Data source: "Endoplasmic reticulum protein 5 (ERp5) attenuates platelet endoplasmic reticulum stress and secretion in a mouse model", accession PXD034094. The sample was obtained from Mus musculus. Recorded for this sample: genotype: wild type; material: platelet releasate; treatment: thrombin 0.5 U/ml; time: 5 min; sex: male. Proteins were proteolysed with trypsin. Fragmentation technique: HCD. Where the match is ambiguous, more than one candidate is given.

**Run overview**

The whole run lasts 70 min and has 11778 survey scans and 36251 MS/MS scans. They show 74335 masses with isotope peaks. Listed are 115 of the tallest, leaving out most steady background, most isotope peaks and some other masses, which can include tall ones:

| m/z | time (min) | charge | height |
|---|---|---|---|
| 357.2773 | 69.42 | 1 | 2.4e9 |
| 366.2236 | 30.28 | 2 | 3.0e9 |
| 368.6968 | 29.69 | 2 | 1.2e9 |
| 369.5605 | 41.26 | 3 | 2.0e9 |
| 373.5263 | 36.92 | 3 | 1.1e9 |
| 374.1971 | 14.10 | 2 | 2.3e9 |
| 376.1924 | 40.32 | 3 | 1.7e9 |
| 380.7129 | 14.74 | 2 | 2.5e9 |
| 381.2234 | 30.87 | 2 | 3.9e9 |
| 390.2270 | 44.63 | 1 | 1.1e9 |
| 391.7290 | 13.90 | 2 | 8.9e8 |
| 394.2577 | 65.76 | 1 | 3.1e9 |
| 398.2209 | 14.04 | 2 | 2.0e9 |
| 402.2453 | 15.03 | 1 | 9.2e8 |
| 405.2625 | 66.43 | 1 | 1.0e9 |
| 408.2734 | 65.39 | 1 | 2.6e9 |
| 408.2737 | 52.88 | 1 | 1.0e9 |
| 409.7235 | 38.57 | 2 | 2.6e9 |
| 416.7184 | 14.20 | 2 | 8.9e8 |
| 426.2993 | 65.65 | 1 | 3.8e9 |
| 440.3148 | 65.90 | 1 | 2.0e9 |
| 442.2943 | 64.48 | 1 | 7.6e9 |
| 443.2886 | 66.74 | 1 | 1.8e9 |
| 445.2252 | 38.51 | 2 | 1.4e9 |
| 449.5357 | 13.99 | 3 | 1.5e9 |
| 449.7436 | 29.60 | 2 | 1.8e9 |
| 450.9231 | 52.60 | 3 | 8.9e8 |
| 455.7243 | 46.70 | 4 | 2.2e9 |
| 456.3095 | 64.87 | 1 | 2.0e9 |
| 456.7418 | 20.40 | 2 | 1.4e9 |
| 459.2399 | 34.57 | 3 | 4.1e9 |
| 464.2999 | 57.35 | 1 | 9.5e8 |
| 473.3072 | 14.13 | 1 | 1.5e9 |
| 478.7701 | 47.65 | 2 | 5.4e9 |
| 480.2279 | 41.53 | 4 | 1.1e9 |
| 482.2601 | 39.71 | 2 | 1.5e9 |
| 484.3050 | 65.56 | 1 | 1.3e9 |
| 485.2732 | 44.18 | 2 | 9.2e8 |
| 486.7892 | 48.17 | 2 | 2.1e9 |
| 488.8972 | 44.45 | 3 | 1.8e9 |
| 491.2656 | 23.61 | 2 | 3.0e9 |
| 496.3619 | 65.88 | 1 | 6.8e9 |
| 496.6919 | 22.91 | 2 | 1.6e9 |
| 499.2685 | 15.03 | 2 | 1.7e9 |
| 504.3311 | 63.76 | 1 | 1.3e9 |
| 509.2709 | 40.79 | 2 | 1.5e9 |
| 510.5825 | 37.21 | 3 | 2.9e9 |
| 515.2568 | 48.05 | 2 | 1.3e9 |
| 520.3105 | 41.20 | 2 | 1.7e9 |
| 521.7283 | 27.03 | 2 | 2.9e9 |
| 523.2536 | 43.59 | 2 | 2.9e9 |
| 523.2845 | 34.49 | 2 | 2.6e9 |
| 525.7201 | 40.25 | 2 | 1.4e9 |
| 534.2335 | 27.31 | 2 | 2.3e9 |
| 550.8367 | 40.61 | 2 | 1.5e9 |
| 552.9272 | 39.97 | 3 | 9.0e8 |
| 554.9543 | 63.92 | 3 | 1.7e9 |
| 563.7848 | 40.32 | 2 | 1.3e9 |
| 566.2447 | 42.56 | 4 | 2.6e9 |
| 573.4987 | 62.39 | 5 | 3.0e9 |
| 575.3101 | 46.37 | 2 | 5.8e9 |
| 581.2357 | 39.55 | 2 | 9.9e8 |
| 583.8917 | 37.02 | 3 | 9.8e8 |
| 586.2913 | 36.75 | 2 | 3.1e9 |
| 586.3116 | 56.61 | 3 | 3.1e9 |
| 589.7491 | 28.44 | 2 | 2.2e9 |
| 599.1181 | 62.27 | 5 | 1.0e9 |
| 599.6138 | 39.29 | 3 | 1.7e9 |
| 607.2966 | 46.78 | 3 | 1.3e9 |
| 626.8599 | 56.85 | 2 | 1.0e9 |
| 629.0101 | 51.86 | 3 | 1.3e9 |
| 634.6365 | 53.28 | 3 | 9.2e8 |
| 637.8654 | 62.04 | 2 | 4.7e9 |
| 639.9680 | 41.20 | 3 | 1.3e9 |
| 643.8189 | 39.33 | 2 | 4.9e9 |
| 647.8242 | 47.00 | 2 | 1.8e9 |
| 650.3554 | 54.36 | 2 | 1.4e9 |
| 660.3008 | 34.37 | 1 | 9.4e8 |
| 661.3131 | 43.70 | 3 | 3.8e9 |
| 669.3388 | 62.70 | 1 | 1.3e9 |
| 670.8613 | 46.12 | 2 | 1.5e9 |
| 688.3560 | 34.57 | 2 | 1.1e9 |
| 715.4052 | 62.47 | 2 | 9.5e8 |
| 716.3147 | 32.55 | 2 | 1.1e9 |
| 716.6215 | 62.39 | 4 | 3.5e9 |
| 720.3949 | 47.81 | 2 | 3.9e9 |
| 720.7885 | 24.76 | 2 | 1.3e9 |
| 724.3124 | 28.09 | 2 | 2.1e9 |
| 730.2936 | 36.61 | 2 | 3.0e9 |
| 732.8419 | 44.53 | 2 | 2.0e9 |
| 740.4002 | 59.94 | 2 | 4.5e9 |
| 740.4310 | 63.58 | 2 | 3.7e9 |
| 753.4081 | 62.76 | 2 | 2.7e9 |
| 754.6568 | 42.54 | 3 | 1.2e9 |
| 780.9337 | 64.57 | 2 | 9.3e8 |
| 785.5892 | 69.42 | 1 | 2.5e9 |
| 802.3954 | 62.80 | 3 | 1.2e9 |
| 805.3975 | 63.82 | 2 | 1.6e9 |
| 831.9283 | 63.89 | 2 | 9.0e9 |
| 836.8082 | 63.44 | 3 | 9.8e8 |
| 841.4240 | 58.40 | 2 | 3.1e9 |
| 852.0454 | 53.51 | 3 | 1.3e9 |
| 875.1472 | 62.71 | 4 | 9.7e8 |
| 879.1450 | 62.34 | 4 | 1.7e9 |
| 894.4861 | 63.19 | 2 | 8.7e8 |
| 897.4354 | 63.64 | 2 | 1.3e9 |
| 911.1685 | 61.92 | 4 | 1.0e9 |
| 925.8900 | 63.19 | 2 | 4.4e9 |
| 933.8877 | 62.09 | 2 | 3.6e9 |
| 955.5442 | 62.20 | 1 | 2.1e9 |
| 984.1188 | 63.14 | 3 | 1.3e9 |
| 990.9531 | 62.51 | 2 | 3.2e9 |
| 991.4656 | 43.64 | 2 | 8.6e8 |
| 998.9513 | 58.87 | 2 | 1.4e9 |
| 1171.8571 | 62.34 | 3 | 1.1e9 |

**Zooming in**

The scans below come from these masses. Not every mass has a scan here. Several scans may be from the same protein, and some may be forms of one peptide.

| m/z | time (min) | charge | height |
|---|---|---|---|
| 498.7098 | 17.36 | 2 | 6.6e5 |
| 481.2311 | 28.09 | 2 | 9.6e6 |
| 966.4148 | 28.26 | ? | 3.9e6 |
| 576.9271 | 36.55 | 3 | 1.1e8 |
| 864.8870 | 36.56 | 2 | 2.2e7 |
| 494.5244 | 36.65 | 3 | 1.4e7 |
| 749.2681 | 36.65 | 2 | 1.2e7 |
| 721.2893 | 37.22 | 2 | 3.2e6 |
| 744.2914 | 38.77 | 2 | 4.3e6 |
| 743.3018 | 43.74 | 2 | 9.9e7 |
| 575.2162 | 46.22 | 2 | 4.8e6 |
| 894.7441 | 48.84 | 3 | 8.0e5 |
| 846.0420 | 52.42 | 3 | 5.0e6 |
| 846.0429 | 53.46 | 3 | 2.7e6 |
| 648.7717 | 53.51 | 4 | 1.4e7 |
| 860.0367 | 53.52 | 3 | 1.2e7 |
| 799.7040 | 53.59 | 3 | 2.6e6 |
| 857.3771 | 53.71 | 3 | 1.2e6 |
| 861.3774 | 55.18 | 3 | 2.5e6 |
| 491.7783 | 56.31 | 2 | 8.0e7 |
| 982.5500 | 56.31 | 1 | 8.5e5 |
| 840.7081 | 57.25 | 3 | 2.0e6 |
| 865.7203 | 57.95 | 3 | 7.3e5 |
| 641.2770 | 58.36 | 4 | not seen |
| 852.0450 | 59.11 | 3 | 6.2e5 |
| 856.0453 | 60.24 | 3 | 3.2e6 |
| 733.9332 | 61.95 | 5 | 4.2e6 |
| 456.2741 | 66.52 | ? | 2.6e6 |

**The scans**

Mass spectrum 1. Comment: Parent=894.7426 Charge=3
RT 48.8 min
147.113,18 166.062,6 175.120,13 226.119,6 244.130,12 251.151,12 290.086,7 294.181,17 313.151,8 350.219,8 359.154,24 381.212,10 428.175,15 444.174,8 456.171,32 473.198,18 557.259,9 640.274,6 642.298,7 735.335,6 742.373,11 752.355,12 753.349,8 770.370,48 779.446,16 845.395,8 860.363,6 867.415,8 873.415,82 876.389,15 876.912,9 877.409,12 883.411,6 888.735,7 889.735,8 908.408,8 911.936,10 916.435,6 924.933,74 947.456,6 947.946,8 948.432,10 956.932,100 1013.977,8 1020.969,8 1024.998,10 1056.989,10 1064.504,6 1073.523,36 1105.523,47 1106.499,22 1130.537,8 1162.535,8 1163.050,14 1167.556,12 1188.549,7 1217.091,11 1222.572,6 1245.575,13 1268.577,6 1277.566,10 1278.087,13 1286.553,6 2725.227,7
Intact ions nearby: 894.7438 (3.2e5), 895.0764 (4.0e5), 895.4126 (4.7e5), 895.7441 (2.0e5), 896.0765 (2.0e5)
Best candidate: KDDNPSLPPFERPEAEAM[Oxidation]C[Carbamidomethyl]TSFK (near certain, 99%)
Protein: Albumin (Alb, P07724)
Peaks accounted for: y1+ (147.113), b2-H2O+ (226.119), b2+ (244.130), y2+ (294.181), b3+ (359.154), y3+ (381.212), b4-NH3+ (456.171), b4+ (473.198), y5+ (642.298), a7+ (742.373), b7-H2O+ (752.355), b7-NH3+ (753.349), b7+ (770.370), y7+ (860.363), b8+ (867.415), parent-CH4SO+++ (873.415), parent-H2O+++ (888.735), y15++ (908.408), b16++ (911.936), y16-CH4SO++ (924.933), b17++ (947.456), y16-NH3++ (948.432), y16++ (956.932), b18++ (1020.969), y18-CH4SO++ (1024.998), y18++ (1056.989), y19-CH4SO++ (1073.523), y19++ (1105.523), y20-CH4SO++ (1130.537), y20++ (1162.535), b11-H2O+ (1222.572), y22-CH4SO++ (1245.575), b22++ (1268.577), y22++ (1277.566), y11+ (1286.553)

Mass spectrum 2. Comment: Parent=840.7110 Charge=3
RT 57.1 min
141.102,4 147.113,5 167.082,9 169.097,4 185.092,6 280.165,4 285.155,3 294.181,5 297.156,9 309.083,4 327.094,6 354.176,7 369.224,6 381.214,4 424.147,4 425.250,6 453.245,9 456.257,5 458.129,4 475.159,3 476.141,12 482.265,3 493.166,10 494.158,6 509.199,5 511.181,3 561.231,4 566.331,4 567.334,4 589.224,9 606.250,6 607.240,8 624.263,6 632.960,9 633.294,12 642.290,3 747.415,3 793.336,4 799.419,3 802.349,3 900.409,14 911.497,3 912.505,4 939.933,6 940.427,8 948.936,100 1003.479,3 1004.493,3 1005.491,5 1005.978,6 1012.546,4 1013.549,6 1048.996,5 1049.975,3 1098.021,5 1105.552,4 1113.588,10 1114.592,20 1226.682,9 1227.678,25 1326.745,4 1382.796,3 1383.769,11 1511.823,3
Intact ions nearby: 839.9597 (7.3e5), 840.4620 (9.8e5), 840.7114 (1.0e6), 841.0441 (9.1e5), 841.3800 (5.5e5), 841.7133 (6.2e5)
Best candidate: D[Dehydrated]DNPSLPPFERPEAEAMC[Carbamidomethyl]TSFK (long shot, 20%); else DD[Dehydrated]NPSLPPFERPEAEAMC[Carbamidomethyl]TSFK (long shot, 20%); else other (toss-up, 60%)
Protein: Albumin (Alb, P07724), if the peptide is right
Fragments explained for the leading candidate: y1+ (147.113), internal-PS-H2O (167.082), internal-PS (185.092), y2+ (294.181), b3-H2O+ (309.083), b3+ (327.094), y3+ (381.214), b4+ (424.147), y4+ (482.265), b5-H2O+ (493.166), b5-NH3+ (494.158), b5+ (511.181), b6-H2O+ (606.250), b6-NH3+ (607.240), b6+ (624.263), y5+ (642.290), y15++ (900.409), y16-NH3++ (940.427), y16++ (948.936), y18++ (1048.996)

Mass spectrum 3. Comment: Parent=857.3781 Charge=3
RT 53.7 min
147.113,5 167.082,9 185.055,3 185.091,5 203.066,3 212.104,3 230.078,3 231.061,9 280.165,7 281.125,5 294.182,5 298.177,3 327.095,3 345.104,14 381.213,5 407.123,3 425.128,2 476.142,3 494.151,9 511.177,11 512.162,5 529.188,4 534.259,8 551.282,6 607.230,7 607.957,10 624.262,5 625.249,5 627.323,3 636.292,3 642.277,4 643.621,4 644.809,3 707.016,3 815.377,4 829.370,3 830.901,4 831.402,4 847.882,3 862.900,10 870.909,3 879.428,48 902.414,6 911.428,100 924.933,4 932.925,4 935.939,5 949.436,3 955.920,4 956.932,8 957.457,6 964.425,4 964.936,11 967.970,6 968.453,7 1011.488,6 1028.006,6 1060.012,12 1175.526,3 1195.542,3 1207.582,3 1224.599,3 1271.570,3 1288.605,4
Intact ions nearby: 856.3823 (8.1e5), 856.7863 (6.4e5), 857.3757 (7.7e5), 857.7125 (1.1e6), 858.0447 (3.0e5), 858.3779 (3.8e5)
Best candidate: none found

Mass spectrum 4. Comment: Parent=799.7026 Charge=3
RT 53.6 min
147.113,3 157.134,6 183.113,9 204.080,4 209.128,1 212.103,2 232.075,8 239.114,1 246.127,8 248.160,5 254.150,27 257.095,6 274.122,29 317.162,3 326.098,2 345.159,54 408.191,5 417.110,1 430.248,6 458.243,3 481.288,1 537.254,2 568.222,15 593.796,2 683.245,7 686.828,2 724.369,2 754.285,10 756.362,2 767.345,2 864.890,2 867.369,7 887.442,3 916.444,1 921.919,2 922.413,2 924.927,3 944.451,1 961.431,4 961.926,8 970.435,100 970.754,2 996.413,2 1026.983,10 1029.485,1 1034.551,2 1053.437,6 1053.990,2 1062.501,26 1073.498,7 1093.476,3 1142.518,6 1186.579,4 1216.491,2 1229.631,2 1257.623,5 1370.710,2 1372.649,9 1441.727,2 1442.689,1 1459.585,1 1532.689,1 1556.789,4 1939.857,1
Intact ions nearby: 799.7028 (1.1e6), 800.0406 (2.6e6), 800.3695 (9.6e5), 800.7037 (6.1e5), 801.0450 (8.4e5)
Best candidate: LC[Carbamidomethyl]AIPNLRENYGELADC[Carbamidomethyl]C[Carbamidomethyl]TK (near certain, 99%)
Protein: Albumin (Alb, P07724)
Peaks accounted for: y1+ (147.113), internal-C[Carbamidomethyl]A-CO (204.080), internal-PN (212.103), internal-C[Carbamidomethyl]A (232.075), a2+ (246.127), y2+ (248.160), b2+ (274.122), a3+ (317.162), b3+ (345.159), y3+ (408.191), a4+ (430.248), b4+ (458.243), internal-PNLR (481.288), y4+ (568.222), y5+ (683.245), internal-PNLREN (724.369), y6+ (754.285), y14++ (864.890), y7+ (867.369), y16-H2O++ (961.431), y16-NH3++ (961.926), y16++ (970.435), y8+ (996.413), y17++ (1026.983), y9+ (1053.437), y18-NH3++ (1053.990), y18++ (1062.501), y19++ (1142.518), y10+ (1216.491), y12+ (1459.585), y16+ (1939.857)

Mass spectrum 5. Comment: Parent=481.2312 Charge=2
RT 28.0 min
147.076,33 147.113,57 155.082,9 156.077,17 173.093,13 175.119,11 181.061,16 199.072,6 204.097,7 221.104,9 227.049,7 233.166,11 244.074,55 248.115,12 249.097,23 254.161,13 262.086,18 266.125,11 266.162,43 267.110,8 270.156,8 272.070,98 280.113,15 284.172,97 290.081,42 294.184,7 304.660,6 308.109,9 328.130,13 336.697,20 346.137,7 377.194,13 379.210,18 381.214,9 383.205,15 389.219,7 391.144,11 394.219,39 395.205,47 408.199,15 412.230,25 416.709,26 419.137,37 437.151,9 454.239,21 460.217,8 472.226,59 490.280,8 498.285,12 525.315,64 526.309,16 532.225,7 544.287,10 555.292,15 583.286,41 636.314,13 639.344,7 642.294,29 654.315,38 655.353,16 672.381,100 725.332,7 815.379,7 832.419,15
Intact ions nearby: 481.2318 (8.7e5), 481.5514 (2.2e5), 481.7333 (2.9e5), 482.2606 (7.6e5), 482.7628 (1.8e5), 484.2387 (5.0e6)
Best candidate: EC[Carbamidomethyl]FLQHK (near certain, 99%)
Protein: Albumin (Alb, P07724)
Peaks accounted for: y1+ (147.113), a2+ (262.086), internal-QH (266.125), y2-H2O+ (266.162), b2-H2O+ (272.070), internal-C[Carbamidomethyl]F-CO (280.113), y2+ (284.172), b2+ (290.081), internal-C[Carbamidomethyl]F (308.109), y5++ (336.697), internal-LQH (379.210), internal-FLQ (389.219), y3-H2O+ (394.219), y3-NH3+ (395.205), y6-NH3++ (408.199), y3+ (412.230), y6++ (416.709), b3-H2O+ (419.137), b3+ (437.151), parent-H2O++ (472.226), y4+ (525.315), b4-H2O+ (532.225), y5-NH3+ (655.353), y5+ (672.381), y6-NH3+ (815.379), y6+ (832.419)

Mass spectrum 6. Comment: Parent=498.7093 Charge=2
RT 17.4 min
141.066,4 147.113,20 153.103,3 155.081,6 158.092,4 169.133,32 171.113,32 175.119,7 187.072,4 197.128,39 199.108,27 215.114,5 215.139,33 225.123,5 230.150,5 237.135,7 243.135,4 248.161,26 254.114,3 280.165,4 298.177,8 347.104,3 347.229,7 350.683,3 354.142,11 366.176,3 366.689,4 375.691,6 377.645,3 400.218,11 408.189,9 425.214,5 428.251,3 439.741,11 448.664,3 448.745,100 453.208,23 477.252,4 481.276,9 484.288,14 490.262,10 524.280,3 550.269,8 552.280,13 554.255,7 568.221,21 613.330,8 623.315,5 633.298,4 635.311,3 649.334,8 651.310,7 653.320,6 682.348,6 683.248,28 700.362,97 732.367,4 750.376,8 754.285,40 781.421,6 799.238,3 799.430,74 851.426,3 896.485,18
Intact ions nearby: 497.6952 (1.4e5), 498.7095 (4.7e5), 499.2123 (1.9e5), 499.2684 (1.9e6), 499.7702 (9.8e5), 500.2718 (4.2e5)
Against scan 4, this peptide measures about 1400.68 Da lighter. The peaks in common include scan 4's y1+, y2+, y3+, y4+, y5+ and y6+.
Best candidate: ELADC[Carbamidomethyl]C[Carbamidomethyl]TK (near certain, 99%)
Protein: Albumin (Alb, P07724)
Peaks accounted for: y1+ (147.113), a2+ (215.139), b2-H2O+ (225.123), y2-H2O+ (230.150), b2+ (243.135), y2+ (248.161), internal-ADC[Carbamidomethyl] (347.104), y6++ (377.645), y3+ (408.189), y4+ (568.221), y5+ (683.248), y6+ (754.285)

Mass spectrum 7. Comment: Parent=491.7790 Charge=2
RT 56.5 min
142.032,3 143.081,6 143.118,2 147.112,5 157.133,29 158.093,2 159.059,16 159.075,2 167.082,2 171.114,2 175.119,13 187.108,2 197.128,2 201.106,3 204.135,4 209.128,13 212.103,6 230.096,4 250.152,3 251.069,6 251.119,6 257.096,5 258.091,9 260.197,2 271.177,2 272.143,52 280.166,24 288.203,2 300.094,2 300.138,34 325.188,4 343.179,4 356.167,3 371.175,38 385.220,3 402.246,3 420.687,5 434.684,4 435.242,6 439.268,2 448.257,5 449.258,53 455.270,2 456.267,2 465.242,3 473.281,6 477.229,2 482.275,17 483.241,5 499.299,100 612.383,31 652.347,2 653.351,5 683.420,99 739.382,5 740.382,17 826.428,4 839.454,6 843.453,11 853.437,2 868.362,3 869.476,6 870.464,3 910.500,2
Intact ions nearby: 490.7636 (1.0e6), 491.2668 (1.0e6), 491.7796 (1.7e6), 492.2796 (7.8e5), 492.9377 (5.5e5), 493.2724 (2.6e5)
Best candidate: [Delta:H(2)C(2)]-LC[Carbamidomethyl]AIPNLR (very likely, 90%)
Protein: Albumin (Alb, P07724)
Peaks accounted for: y1-NH3+ (158.093), y1+ (175.119), internal-PN (212.103), y4++ (250.152), y2-NH3+ (271.177), a2+ (272.143), y2+ (288.203), b2+ (300.138), internal-IPN (325.188), a3+ (343.179), b3+ (371.175), y3-NH3+ (385.220), y3+ (402.246), y4-NH3+ (482.275), y4+ (499.299), y5+ (612.383), y6+ (683.420), y7-NH3+ (826.428), y7+ (843.453)

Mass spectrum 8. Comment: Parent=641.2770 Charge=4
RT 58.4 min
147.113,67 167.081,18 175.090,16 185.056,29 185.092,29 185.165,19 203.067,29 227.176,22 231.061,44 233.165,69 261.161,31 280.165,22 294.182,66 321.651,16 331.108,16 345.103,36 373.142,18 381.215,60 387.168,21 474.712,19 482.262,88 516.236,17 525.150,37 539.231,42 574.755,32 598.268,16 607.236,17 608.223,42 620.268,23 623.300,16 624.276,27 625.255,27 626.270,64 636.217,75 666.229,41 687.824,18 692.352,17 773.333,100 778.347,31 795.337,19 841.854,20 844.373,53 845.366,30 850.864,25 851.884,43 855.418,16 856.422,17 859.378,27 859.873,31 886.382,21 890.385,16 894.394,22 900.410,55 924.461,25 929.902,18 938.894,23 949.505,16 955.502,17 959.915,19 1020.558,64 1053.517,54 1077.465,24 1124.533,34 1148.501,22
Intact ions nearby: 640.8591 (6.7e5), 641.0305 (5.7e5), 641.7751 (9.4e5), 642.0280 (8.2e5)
Best candidate: unknown

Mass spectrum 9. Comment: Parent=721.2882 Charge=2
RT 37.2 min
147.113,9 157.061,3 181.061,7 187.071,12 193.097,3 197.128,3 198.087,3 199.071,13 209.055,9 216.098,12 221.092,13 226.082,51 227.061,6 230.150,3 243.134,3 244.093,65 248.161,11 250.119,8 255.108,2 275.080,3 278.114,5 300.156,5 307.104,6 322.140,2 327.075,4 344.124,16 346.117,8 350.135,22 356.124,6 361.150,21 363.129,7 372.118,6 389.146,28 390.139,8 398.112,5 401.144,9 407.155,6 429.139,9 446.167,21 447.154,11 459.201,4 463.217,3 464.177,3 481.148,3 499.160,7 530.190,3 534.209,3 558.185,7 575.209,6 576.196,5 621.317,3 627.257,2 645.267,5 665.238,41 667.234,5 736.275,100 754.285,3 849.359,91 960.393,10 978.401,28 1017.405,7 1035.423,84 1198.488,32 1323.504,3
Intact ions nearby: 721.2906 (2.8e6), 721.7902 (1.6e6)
Best candidate: ENYGELAD[Dehydrated]C[Carbamidomethyl]C[Carbamidomethyl]TK (very likely, 85%); else ENYGELADC[Carbamidomethyl]C[Carbamidomethyl]T[Dehydrated]K (long shot, 5%)
Protein: Albumin (Alb, P07724)
Fragments explained for the leading candidate: y1+ (147.113), internal-GE (187.071), internal-YG-CO (193.097), a2+ (216.098), internal-YG (221.092), b2-H2O+ (226.082), y2-H2O+ (230.150), internal-EL (243.134), b2+ (244.093), y2+ (248.161), internal-NY-CO (250.119), internal-NY (278.114), internal-GEL (300.156), internal-YGE (350.135), b3-H2O+ (389.146), b3+ (407.155), b4-H2O+ (446.167), b4-NH3+ (447.154), internal-YGEL (463.217), b4+ (464.177), b5-H2O+ (575.209), b5-NH3+ (576.196), y5+ (665.238), y6+ (736.275), y7+ (849.359), y8-H2O+ (960.393), y8+ (978.401), y9-H2O+ (1017.405), y9+ (1035.423), y10+ (1198.488)

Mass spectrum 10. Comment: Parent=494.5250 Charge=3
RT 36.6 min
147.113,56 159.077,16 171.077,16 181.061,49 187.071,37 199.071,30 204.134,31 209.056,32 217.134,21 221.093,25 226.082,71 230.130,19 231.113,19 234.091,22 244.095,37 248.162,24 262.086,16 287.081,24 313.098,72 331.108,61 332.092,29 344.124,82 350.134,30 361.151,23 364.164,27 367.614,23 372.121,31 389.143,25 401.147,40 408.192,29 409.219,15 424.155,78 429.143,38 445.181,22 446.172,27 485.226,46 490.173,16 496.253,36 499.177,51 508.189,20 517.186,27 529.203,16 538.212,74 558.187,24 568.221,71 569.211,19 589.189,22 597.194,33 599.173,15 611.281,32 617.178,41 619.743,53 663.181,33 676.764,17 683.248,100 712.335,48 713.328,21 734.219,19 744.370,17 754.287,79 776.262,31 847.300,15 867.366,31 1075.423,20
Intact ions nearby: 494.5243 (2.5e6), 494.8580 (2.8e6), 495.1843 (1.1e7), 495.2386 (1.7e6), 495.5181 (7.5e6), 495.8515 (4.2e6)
Compared with scan 9, the neutral mass is about 39.99 Da heavier. The peaks in common include scan 9's b2+, y1+ and y2+. Moved by the same mass: that scan's y6+ to 776.262, y9+ to 1075.423.
Best candidate: ENYGELADC[Carbamidomethyl]C[Carbamidomethyl]TK, carrying a sodium ion in place of a proton (+21.982 Da) at an undetermined site (very likely, 90%)
Protein: Albumin (Alb, P07724)
Peaks accounted for: y1+ (147.113), b2-H2O+ (226.082), b2+ (244.095), y2+ (248.162), internal-YGE (350.134), b3-H2O+ (389.143), y3+ (408.192), y7++ (445.181), b4-H2O+ (446.172), y9-H2O++ (529.203), y9++ (538.212), y4+ (568.221), y10++ (619.743), y11++ (676.764), y6+ (776.262), y9+ (1075.423)

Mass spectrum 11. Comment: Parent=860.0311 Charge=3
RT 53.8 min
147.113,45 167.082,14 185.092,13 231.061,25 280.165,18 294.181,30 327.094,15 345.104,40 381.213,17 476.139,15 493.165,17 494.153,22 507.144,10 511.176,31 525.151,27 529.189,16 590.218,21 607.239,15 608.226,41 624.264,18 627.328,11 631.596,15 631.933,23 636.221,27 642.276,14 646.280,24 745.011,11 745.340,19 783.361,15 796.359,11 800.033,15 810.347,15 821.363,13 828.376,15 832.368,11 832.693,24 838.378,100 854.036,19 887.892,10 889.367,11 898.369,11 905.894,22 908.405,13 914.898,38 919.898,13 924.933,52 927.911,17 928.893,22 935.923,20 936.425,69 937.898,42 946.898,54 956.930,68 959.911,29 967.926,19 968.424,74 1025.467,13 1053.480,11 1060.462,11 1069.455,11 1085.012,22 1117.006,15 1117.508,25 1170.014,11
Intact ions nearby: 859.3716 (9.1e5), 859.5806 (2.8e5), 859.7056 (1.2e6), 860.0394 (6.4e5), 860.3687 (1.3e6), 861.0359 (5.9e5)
Best candidate: none found

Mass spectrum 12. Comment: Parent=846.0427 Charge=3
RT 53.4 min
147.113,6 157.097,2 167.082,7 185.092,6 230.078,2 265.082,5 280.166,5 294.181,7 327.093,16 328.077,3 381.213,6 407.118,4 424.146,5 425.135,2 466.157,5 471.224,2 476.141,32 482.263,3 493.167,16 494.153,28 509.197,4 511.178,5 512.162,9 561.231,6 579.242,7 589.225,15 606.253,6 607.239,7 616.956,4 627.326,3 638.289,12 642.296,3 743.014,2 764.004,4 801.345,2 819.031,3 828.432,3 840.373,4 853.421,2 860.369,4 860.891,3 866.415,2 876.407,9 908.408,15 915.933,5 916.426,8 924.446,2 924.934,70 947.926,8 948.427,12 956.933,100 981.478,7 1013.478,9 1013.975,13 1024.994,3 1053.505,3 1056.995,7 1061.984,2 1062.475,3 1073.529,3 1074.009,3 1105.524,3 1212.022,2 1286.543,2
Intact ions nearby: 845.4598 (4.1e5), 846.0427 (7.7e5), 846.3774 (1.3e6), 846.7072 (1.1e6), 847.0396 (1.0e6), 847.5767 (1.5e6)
Best candidate: D[Dehydrated]DNPSLPPFERPEAEAM[Oxidation]C[Carbamidomethyl]TSFK (toss-up, 45%); else DD[Dehydrated]NPSLPPFERPEAEAM[Oxidation]C[Carbamidomethyl]TSFK (toss-up, 45%)
Protein: Albumin (Alb, P07724)
Fragments explained for the leading candidate: y1+ (147.113), internal-PS-CO (157.097), internal-PS-H2O (167.082), internal-PS (185.092), internal-DN (230.078), y2+ (294.181), b3+ (327.093), y3+ (381.213), b4-NH3+ (407.118), b4+ (424.146), internal-PPFE (471.224), y4+ (482.263), b5-H2O+ (493.167), b5-NH3+ (494.153), b5+ (511.178), b6-H2O+ (606.253), b6-NH3+ (607.239), internal-PPFER (627.326), y5+ (642.296), b8-NH3+ (801.345), parent-NH3+++ (840.373), y7+ (860.369), y15-CH4SO++ (876.407), y15++ (908.408), y16-CH4SO++ (924.934), b17++ (947.926), b9-NH3+ (948.427), y16++ (956.933), y17-CH4SO++ (981.478), y17++ (1013.478), y17++ 13C (1013.975), y18-CH4SO++ (1024.994), y18++ (1056.995), y19++ (1105.524), y11+ (1286.543)

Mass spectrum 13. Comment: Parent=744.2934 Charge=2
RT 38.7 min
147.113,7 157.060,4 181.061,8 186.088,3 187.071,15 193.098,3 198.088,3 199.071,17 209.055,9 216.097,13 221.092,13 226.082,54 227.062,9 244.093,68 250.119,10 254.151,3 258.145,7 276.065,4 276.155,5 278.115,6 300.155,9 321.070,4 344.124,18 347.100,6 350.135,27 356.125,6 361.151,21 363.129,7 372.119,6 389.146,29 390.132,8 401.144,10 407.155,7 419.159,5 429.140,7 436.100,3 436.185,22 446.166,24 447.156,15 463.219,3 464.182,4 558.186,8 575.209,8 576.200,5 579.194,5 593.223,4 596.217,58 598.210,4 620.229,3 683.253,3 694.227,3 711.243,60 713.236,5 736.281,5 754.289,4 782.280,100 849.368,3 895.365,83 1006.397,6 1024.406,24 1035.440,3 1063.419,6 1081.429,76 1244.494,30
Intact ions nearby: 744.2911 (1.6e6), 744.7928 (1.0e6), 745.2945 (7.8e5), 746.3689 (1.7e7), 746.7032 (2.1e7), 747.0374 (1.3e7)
Compared with scan 10, this peptide measures about 6.02 Da heavier. The peaks in common include that scan's b2+ and y1+. Shifted by that mass: that scan's y6+ to 782.280, y9+ to 1081.429.
Best candidate: ENYGELADC[Carbamidomethyl]C[Carbamidomethyl]T[Formyl]K (very likely, 90%)
Protein: Albumin (Alb, P07724)
Peaks accounted for: y1+ (147.113), internal-GE (187.071), internal-YG-CO (193.098), a2+ (216.097), internal-YG (221.092), b2-H2O+ (226.082), b2+ (244.093), internal-NY-CO (250.119), y2-H2O+ (258.145), internal-DC[Carbamidomethyl] (276.065), y2+ (276.155), internal-NY (278.115), internal-GEL (300.155), internal-C[Carbamidomethyl]C[Carbamidomethyl] (321.070), internal-ADC[Carbamidomethyl] (347.100), internal-YGE (350.135), b3-H2O+ (389.146), b3-NH3+ (390.132), b3+ (407.155), y3-NH3+ (419.159), y3+ (436.185), b4-H2O+ (446.166), b4-NH3+ (447.156), internal-YGEL (463.219), b4+ (464.182), b5-H2O+ (575.209), y4-NH3+ (579.194), b5+ (593.223), y4+ (596.217), y5+ (711.243), y6+ (782.280), y7+ (895.365), y8-H2O+ (1006.397), y8+ (1024.406), y9-H2O+ (1063.419), y9+ (1081.429), y10+ (1244.494)

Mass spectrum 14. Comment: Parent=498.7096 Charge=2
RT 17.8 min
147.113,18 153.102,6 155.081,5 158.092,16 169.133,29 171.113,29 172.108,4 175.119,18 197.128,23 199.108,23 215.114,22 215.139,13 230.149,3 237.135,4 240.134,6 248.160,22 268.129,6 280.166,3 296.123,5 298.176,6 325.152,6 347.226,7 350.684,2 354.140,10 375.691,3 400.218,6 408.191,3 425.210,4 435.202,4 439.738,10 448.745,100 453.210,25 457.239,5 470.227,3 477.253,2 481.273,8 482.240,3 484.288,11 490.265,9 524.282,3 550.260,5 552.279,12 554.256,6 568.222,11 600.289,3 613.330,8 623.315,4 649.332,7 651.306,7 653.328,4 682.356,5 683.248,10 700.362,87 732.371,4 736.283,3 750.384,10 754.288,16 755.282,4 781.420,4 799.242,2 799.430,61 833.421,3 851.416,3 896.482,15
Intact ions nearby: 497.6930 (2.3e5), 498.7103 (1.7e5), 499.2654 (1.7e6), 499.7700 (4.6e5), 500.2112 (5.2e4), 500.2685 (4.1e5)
Same precursor as scan 6 and at about the same time. The peaks in common include scan 6's y1+, y2+, y3+, y4+, y5+ and y6+.
Best candidate: ELADC[Carbamidomethyl]C[Carbamidomethyl]TK (very likely, 90%)
Protein: Albumin (Alb, P07724)
Peaks accounted for: y1+ (147.113), a2+ (215.139), y2-H2O+ (230.149), y2+ (248.160), y3+ (408.191), y4+ (568.222), y5+ (683.248), y6+ (754.288)

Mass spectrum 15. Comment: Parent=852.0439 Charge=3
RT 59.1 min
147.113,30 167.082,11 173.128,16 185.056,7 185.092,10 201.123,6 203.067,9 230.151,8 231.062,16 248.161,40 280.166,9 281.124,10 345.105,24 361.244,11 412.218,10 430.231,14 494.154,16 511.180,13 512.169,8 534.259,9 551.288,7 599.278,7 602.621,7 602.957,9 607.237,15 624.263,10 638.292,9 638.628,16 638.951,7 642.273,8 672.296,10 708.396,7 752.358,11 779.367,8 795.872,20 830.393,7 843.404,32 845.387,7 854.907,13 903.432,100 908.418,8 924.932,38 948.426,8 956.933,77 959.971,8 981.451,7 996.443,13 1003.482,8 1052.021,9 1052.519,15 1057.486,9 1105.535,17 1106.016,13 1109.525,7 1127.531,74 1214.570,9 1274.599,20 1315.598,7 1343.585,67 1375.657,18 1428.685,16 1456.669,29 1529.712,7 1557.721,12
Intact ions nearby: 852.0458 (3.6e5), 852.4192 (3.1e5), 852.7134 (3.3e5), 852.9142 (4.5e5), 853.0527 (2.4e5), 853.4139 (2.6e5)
Best candidate: DDNPSLPPFERPEAEAM[Oxidation]C[Carbamidomethyl]TSFK (long shot, 35%); else other (likely, 65%)
Protein: Albumin (Alb, P07724), if the peptide is right
Peaks accounted for: y1+ (147.113), a2+ (203.067), b2+ (231.062), b3+ (345.105), internal-NPSL (412.218), b5-H2O+ (511.180), b5-NH3+ (512.169), b6-H2O+ (624.263), b6+ (642.273), y15++ (908.418), b17-NH3++ (948.426), b17++ (956.933), y19++ (1105.535)

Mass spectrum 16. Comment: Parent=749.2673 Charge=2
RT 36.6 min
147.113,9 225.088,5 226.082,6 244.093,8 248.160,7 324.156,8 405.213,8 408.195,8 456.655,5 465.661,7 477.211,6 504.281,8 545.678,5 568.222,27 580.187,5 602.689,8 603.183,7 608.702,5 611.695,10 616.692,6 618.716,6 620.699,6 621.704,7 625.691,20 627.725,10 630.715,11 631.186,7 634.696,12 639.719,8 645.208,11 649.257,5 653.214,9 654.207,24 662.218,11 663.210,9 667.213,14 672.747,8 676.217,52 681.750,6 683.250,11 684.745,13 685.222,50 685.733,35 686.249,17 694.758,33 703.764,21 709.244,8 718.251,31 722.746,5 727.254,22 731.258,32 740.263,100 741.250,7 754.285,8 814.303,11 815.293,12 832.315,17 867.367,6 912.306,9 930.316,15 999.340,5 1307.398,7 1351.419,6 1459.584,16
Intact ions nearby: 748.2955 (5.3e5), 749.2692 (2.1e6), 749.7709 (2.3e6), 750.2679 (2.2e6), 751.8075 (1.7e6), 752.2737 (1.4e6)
Relative to scan 10, the neutral mass is about 15.97 Da heavier. Recurring here: that scan's b2+, y1+, y2+, y3+ and y4+. Shifted by that mass, divided by the ion's charge: scan 10's y10++ to 627.725, y11++ to 684.745.
Best candidate: ENYGELADC[Carbamidomethyl]C[Carbamidomethyl]TK with a calcium ion in place of two protons (+37.947 Da) (unlocalised) (very likely, 90%)
Protein: Albumin (Alb, P07724)
Peaks accounted for: y1+ (147.113), b2-H2O+ (226.082), b2+ (244.093), y2+ (248.160), y3+ (408.195), y4+ (568.222), y10-H2O++ (618.716), y10++ (627.725), y5+ (683.250), y11++ (684.745), parent-H2O++ (740.263), y6+ (754.285), b7+ (815.293), y7+ (867.367), b8-H2O+ (912.306), b8+ (930.316), b11+ (1351.419)

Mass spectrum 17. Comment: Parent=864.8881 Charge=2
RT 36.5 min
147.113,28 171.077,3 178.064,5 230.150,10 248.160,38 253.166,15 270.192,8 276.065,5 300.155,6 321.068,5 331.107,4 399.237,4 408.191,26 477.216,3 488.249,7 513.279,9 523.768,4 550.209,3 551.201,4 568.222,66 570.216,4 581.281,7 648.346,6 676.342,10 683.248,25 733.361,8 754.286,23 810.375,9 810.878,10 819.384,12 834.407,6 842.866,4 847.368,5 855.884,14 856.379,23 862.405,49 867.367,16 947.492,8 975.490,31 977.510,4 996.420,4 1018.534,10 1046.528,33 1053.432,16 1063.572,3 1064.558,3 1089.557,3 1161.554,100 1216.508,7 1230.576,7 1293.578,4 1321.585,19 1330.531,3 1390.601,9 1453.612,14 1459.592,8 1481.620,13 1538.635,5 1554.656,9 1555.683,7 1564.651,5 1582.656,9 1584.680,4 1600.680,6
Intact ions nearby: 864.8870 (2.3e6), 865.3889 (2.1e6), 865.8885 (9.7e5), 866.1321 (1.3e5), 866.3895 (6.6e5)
Against scan 4, the neutral mass is about 668.32 Da lighter. Shared peaks include scan 4's y4+, y5+, y6+, y7+, y8+, y9+, y10+ and y12+.
Best candidate: LRENYGELADC[Carbamidomethyl]C[Carbamidomethyl]TK (near certain, 99%)
Protein: Albumin (Alb, P07724)
Peaks accounted for: y1+ (147.113), y2-H2O+ (230.150), y2+ (248.160), b2-NH3+ (253.166), b2+ (270.192), internal-DC[Carbamidomethyl] (276.065), internal-GEL (300.155), internal-C[Carbamidomethyl]C[Carbamidomethyl] (321.068), b3+ (399.237), y3+ (408.191), b8++ (488.249), b4+ (513.279), b9++ (523.768), y4-H2O+ (550.209), y4-NH3+ (551.201), y4+ (568.222), b10++ (581.281), a5+ (648.346), b5+ (676.342), y5+ (683.248), b6+ (733.361), y6+ (754.286), a7+ (834.407), parent-H2O++ (855.884), parent-NH3++ (856.379), b7+ (862.405), y7+ (867.367), a8+ (947.492), b8+ (975.490), y8+ (996.420), a9+ (1018.534), b9+ (1046.528), y9+ (1053.432), b10+ (1161.554), y10+ (1216.508), b11+ (1321.585), y11+ (1330.531), a12+ (1453.612), y12+ (1459.592), b12+ (1481.620), b13-H2O+ (1564.651), b13+ (1582.656)

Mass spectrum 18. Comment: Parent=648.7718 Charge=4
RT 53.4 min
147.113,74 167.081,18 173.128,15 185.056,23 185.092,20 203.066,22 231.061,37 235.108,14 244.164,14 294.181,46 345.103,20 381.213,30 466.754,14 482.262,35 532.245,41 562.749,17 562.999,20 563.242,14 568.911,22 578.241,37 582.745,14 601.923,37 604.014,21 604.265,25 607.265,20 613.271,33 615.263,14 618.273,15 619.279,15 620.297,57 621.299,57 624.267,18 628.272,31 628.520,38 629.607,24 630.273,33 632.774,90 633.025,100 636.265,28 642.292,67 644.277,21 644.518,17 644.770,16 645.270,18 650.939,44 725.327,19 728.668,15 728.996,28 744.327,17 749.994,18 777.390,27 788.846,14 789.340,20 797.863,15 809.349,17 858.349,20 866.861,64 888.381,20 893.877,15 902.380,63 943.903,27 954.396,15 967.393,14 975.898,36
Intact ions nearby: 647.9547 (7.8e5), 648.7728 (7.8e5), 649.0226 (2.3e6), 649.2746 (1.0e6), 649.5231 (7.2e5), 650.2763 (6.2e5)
Best candidate: DDNPSLPPFERPEAEAM[Oxidation]C[Carbamidomethyl]TSFK with a calcium ion in place of two protons (+37.947 Da); the site is not settled (toss-up, 40%); else other (toss-up, 60%)
Protein: Albumin (Alb, P07724), if the peptide is right
Peaks accounted for: y1+ (147.113), a2+ (203.066), b2+ (231.061), y2+ (294.181), b3+ (345.103), y3+ (381.213), y4+ (482.262), y19++++ (562.749), y19++++ 13C (562.999), b6-H2O+ (624.267), parent-CH4SO++++ (632.774), parent-CH4SO++++ 13C (633.025), y5+ (642.292), parent-NH3++++ (644.518), b11-H2O++ (644.770), b11-H2O++ 13C (645.270), y16+++ (650.939), y6-CH4SO+ (725.327), y19+++ (749.994), b15-NH3++ (858.349), b15++ (866.861), b16++ (902.380), b17++ (975.898)

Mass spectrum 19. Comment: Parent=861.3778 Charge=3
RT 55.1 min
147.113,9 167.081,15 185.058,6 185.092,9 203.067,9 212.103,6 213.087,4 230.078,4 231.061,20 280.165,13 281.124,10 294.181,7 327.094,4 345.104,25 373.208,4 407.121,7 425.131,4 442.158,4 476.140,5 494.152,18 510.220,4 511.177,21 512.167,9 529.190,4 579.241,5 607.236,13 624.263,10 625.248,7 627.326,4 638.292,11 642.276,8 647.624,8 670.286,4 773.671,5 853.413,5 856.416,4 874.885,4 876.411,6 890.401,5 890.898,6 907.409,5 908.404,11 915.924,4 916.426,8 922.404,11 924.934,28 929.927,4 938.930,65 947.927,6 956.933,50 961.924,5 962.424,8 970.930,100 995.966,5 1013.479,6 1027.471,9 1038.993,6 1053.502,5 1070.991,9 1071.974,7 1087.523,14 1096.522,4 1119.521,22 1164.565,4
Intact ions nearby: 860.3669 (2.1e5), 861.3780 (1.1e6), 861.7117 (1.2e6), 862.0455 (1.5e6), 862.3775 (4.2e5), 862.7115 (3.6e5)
Best candidate: DDNPSLPPFERPEAEAM[Oxidation]C[Carbamidomethyl]TS[Formyl]FK (long shot, 20%); else DDNPSLPPFERPEAEAM[Oxidation]C[Carbamidomethyl]T[Formyl]SFK (long shot, 15%); else other (likely, 65%)
Protein: Albumin (Alb, P07724), if the peptide is right
Fragments explained for the leading candidate: y1+ (147.113), internal-PS-H2O (167.081), internal-PS (185.092), a2+ (203.067), internal-NP (212.103), internal-DN (230.078), b2+ (231.061), y2+ (294.181), b3-H2O+ (327.094), b3+ (345.104), b4-NH3+ (425.131), b4+ (442.158), b5-H2O+ (511.177), b5-NH3+ (512.167), b5+ (529.190), b6-H2O+ (624.263), b6-NH3+ (625.248), internal-PPFER (627.326), b6+ (642.276), y5+ (670.286), b16-NH3++ (874.885), y15-CH4SO++ (890.401), y15-CH4SO++ 13C (890.898), y15++ (922.404), y16-CH4SO++ (938.930), b17-H2O++ (947.927), y16-H2O++ (961.924), y16-NH3++ (962.424), y16++ (970.930), y17++ (1027.471), y18-CH4SO++ (1038.993), y18++ (1070.991), y19-CH4SO++ (1087.523), y19++ (1119.521)

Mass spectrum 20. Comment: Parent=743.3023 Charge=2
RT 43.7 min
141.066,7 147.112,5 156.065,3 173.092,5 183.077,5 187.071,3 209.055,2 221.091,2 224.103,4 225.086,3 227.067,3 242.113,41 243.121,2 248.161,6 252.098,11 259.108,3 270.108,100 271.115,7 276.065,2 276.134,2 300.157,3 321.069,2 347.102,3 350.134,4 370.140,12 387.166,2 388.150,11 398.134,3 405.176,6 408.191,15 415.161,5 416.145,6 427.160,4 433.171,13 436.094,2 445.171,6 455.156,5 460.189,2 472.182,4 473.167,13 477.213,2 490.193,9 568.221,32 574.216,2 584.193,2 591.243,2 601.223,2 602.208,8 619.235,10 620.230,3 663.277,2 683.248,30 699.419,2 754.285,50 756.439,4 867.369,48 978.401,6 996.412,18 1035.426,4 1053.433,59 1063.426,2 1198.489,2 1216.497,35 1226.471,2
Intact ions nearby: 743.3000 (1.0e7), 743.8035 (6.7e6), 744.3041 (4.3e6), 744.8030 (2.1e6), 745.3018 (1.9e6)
Relative to scan 10, the neutral mass is about 4.04 Da heavier. Recurring here: that scan's y1+, y2+, y3+ and y4+.
Best candidate: [Delta:H(2)C(2)]-ENYGELADC[Carbamidomethyl]C[Carbamidomethyl]TK (likely, 80%); else other (long shot, 20%)
Protein: Albumin (Alb, P07724), if the peptide is right
Peaks accounted for: y1+ (147.112), b1+ (156.065), internal-GE (187.071), internal-YG (221.091), a2+ (242.113), y2+ (248.161), b2-H2O+ (252.098), b2+ (270.108), internal-DC[Carbamidomethyl] (276.065), internal-GEL (300.157), internal-C[Carbamidomethyl]C[Carbamidomethyl] (321.069), internal-ADC[Carbamidomethyl] (347.102), internal-YGE (350.134), a3+ (405.176), y3+ (408.191), b3-H2O+ (415.161), b3-NH3+ (416.145), b3+ (433.171), internal-DC[Carbamidomethyl]C[Carbamidomethyl] (436.094), internal-LADC[Carbamidomethyl] (460.189), b4-H2O+ (472.182), b4-NH3+ (473.167), b4+ (490.193), y4+ (568.221), a5+ (591.243), b5-H2O+ (601.223), b5-NH3+ (602.208), b5+ (619.235), y5+ (683.248), y6+ (754.285), y7+ (867.369), y8-H2O+ (978.401), y8+ (996.412), y9-H2O+ (1035.426), y9+ (1053.433), y10-H2O+ (1198.489), y10+ (1216.497)

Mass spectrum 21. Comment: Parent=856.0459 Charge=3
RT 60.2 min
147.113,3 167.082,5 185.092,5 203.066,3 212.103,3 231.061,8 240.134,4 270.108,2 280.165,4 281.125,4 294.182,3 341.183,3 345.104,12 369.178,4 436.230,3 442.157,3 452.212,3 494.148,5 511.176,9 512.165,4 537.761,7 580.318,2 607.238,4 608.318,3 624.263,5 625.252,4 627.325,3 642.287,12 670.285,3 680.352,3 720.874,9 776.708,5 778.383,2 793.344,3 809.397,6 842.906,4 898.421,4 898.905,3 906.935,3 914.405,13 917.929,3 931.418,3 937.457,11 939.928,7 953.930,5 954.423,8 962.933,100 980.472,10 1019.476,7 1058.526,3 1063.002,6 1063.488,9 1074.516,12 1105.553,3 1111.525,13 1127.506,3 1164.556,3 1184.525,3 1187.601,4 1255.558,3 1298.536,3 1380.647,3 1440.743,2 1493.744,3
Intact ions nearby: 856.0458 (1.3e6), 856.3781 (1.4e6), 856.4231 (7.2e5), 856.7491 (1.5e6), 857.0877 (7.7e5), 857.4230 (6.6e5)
Best candidate: DDNPSLPPFERPEAEAMC[Carbamidomethyl]TS[Formyl]FK (long shot, 20%); else DDNPSLPPFERPEAEAMC[Carbamidomethyl]T[Formyl]SFK (long shot, 15%); else other (likely, 65%)
Protein: Albumin (Alb, P07724), if the peptide is right
Fragments explained for the leading candidate: y1+ (147.113), internal-PS-H2O (167.082), internal-PS (185.092), a2+ (203.066), internal-NP (212.103), b2+ (231.061), y2+ (294.182), b3+ (345.104), b4+ (442.157), b5-H2O+ (511.176), b5-NH3+ (512.165), b6-H2O+ (624.263), b6-NH3+ (625.252), internal-PPFER (627.325), y5+ (670.285), y15++ (914.405), b17-H2O++ (939.928), y16-H2O++ (953.930), y16-NH3++ (954.423), y16++ (962.933), y17++ (1019.476), y19++ (1111.525), y11+ (1298.536)

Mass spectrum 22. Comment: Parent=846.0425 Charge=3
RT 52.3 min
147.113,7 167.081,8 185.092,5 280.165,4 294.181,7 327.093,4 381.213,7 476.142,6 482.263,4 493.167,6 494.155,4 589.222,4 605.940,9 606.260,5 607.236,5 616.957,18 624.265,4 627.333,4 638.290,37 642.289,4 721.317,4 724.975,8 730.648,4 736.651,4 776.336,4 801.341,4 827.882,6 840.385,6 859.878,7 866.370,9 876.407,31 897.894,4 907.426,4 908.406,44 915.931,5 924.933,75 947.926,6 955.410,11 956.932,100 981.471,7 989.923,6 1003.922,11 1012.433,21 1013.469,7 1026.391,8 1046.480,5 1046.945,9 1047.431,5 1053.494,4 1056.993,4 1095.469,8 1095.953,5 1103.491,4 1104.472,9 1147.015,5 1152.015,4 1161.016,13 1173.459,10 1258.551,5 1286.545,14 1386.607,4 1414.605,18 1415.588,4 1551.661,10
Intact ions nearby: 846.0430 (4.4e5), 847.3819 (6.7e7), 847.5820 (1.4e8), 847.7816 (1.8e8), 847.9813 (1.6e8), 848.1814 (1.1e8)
Best candidate: D[Dehydrated]DNPSLPPFERPEAEAM[Oxidation]C[Carbamidomethyl]TSFK (toss-up, 40%); else DD[Dehydrated]NPSLPPFERPEAEAM[Oxidation]C[Carbamidomethyl]TSFK (toss-up, 40%); else other (long shot, 20%)
Protein: Albumin (Alb, P07724), if the peptide is right
Fragments explained for the leading candidate: y1+ (147.113), y2+ (294.181), b3+ (327.093), y3+ (381.213), y4+ (482.263), b5-H2O+ (493.167), b5-NH3+ (494.155), b6-H2O+ (606.260), b6-NH3+ (607.236), b6+ (624.265), y5+ (642.289), b7+ (721.317), b8-NH3+ (801.341), y14-CH4SO++ (827.882), y14++ (859.878), y15-CH4SO++ (876.407), y15++ (908.406), y16-CH4SO++ (924.933), b17++ (947.926), y16++ (956.932), y17-CH4SO++ (981.471), y17++ (1013.469), y18++ (1056.993), y11+ (1286.545)

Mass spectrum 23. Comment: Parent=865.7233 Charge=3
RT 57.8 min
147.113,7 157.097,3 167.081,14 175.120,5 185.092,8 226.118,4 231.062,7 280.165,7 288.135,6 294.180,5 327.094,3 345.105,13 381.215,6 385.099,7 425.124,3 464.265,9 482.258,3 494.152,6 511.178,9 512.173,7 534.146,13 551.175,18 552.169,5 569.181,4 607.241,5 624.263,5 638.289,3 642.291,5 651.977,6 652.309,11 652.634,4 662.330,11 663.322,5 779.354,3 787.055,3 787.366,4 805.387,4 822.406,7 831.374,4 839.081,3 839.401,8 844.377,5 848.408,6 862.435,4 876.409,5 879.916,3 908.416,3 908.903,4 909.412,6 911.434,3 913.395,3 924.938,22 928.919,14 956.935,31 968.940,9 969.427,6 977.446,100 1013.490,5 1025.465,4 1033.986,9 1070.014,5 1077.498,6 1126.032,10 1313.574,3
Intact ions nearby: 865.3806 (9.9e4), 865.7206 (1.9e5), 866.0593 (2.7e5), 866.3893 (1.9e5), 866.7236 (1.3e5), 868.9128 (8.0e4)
Best candidate: DDNPSLPPFE[Carbamidomethyl]RPEAEAMC[Carbamidomethyl]TSFK (long shot, 25%); else DDNPSLPPFERPEAE[Carbamidomethyl]AMC[Carbamidomethyl]TSFK (long shot, 25%); else DDNPSLPPFERPE[Carbamidomethyl]AEAMC[Carbamidomethyl]TSFK (long shot, 20%); else other (long shot, 30%)
Protein: Albumin (Alb, P07724), if the peptide is right
Fragments explained for the leading candidate: y1+ (147.113), internal-PS-CO (157.097), internal-PS-H2O (167.081), internal-PS (185.092), b2+ (231.062), y2+ (294.180), b3-H2O+ (327.094), b3+ (345.105), y3+ (381.215), b4-NH3+ (425.124), y4+ (482.258), b5-H2O+ (511.178), b6-H2O+ (624.263), y5+ (642.291), b11++ (663.322), y7+ (844.377), b15++ (876.409), y15++ (928.919), b17-NH3++ (968.940), b17++ (977.446), y17-NH3++ (1025.465), y17++ (1033.986), y18++ (1077.498), y19++ (1126.032)

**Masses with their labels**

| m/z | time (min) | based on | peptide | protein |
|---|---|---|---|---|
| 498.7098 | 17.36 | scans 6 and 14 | ELADC[Carbamidomethyl]C[Carbamidomethyl]TK | Alb |
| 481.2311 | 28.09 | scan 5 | EC[Carbamidomethyl]FLQHK | Alb |
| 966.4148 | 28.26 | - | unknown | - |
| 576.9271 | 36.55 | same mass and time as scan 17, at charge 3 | LRENYGELADC[Carbamidomethyl]C[Carbamidomethyl]TK | Alb |
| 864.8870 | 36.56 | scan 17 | LRENYGELADC[Carbamidomethyl]C[Carbamidomethyl]TK | Alb |
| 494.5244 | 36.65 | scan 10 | ENYGELADC[Carbamidomethyl]C[Carbamidomethyl]TK with a sodium ion in place of a proton (+21.982 Da) (unlocalised) | Alb |
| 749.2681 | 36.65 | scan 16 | ENYGELADC[Carbamidomethyl]C[Carbamidomethyl]TK plus a calcium ion in place of two protons (+37.947 Da), site not determined | Alb |
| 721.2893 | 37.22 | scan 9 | ENYGELAD[Dehydrated]C[Carbamidomethyl]C[Carbamidomethyl]TK (site uncertain) | Alb |
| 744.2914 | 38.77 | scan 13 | ENYGELADC[Carbamidomethyl]C[Carbamidomethyl]T[Formyl]K | Alb |
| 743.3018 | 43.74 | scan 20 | [Delta:H(2)C(2)]-ENYGELADC[Carbamidomethyl]C[Carbamidomethyl]TK (uncertain) | Alb, if the peptide is right |
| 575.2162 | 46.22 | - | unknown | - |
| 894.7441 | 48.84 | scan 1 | KDDNPSLPPFERPEAEAM[Oxidation]C[Carbamidomethyl]TSFK | Alb |
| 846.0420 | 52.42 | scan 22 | D[Dehydrated]DNPSLPPFERPEAEAM[Oxidation]C[Carbamidomethyl]TSFK (only a guess) | Alb, if the peptide is right |
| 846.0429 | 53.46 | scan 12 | D[Dehydrated]DNPSLPPFERPEAEAM[Oxidation]C[Carbamidomethyl]TSFK (site uncertain) | Alb |
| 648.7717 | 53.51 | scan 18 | DDNPSLPPFERPEAEAM[Oxidation]C[Carbamidomethyl]TSFK plus a calcium ion in place of two protons (+37.947 Da), site not determined (only a guess) | Alb, if the peptide is right |
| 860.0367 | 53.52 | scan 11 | unknown | - |
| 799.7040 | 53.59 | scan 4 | LC[Carbamidomethyl]AIPNLRENYGELADC[Carbamidomethyl]C[Carbamidomethyl]TK | Alb |
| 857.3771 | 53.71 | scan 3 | unknown | - |
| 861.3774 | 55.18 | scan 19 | DDNPSLPPFERPEAEAM[Oxidation]C[Carbamidomethyl]TS[Formyl]FK (only a guess) | Alb, if the peptide is right |
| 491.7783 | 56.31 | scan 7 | [Delta:H(2)C(2)]-LC[Carbamidomethyl]AIPNLR | Alb |
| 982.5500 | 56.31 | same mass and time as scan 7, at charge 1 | [Delta:H(2)C(2)]-LC[Carbamidomethyl]AIPNLR | Alb |
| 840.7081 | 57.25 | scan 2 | D[Dehydrated]DNPSLPPFERPEAEAMC[Carbamidomethyl]TSFK (only a guess) | Alb, if the peptide is right |
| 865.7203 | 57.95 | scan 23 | DDNPSLPPFE[Carbamidomethyl]RPEAEAMC[Carbamidomethyl]TSFK (only a guess) | Alb, if the peptide is right |
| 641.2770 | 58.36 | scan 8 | unknown | - |
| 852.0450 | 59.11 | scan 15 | DDNPSLPPFERPEAEAM[Oxidation]C[Carbamidomethyl]TSFK (only a guess) | Alb, if the peptide is right |
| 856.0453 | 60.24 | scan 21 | DDNPSLPPFERPEAEAMC[Carbamidomethyl]TS[Formyl]FK (only a guess) | Alb, if the peptide is right |
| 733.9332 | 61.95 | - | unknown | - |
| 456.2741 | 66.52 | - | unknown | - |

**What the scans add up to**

- Scans 1, 4, 5, 6, 7, 9, 10, 12, 13, 14, 16 and 17: 8 peptides of Albumin (Alb, P07724). These scans cover residues 98-117 and 124-152 of its 608 residues. Scans 2, 15, 18, 19, 20, 21, 22 and 23 may belong here too.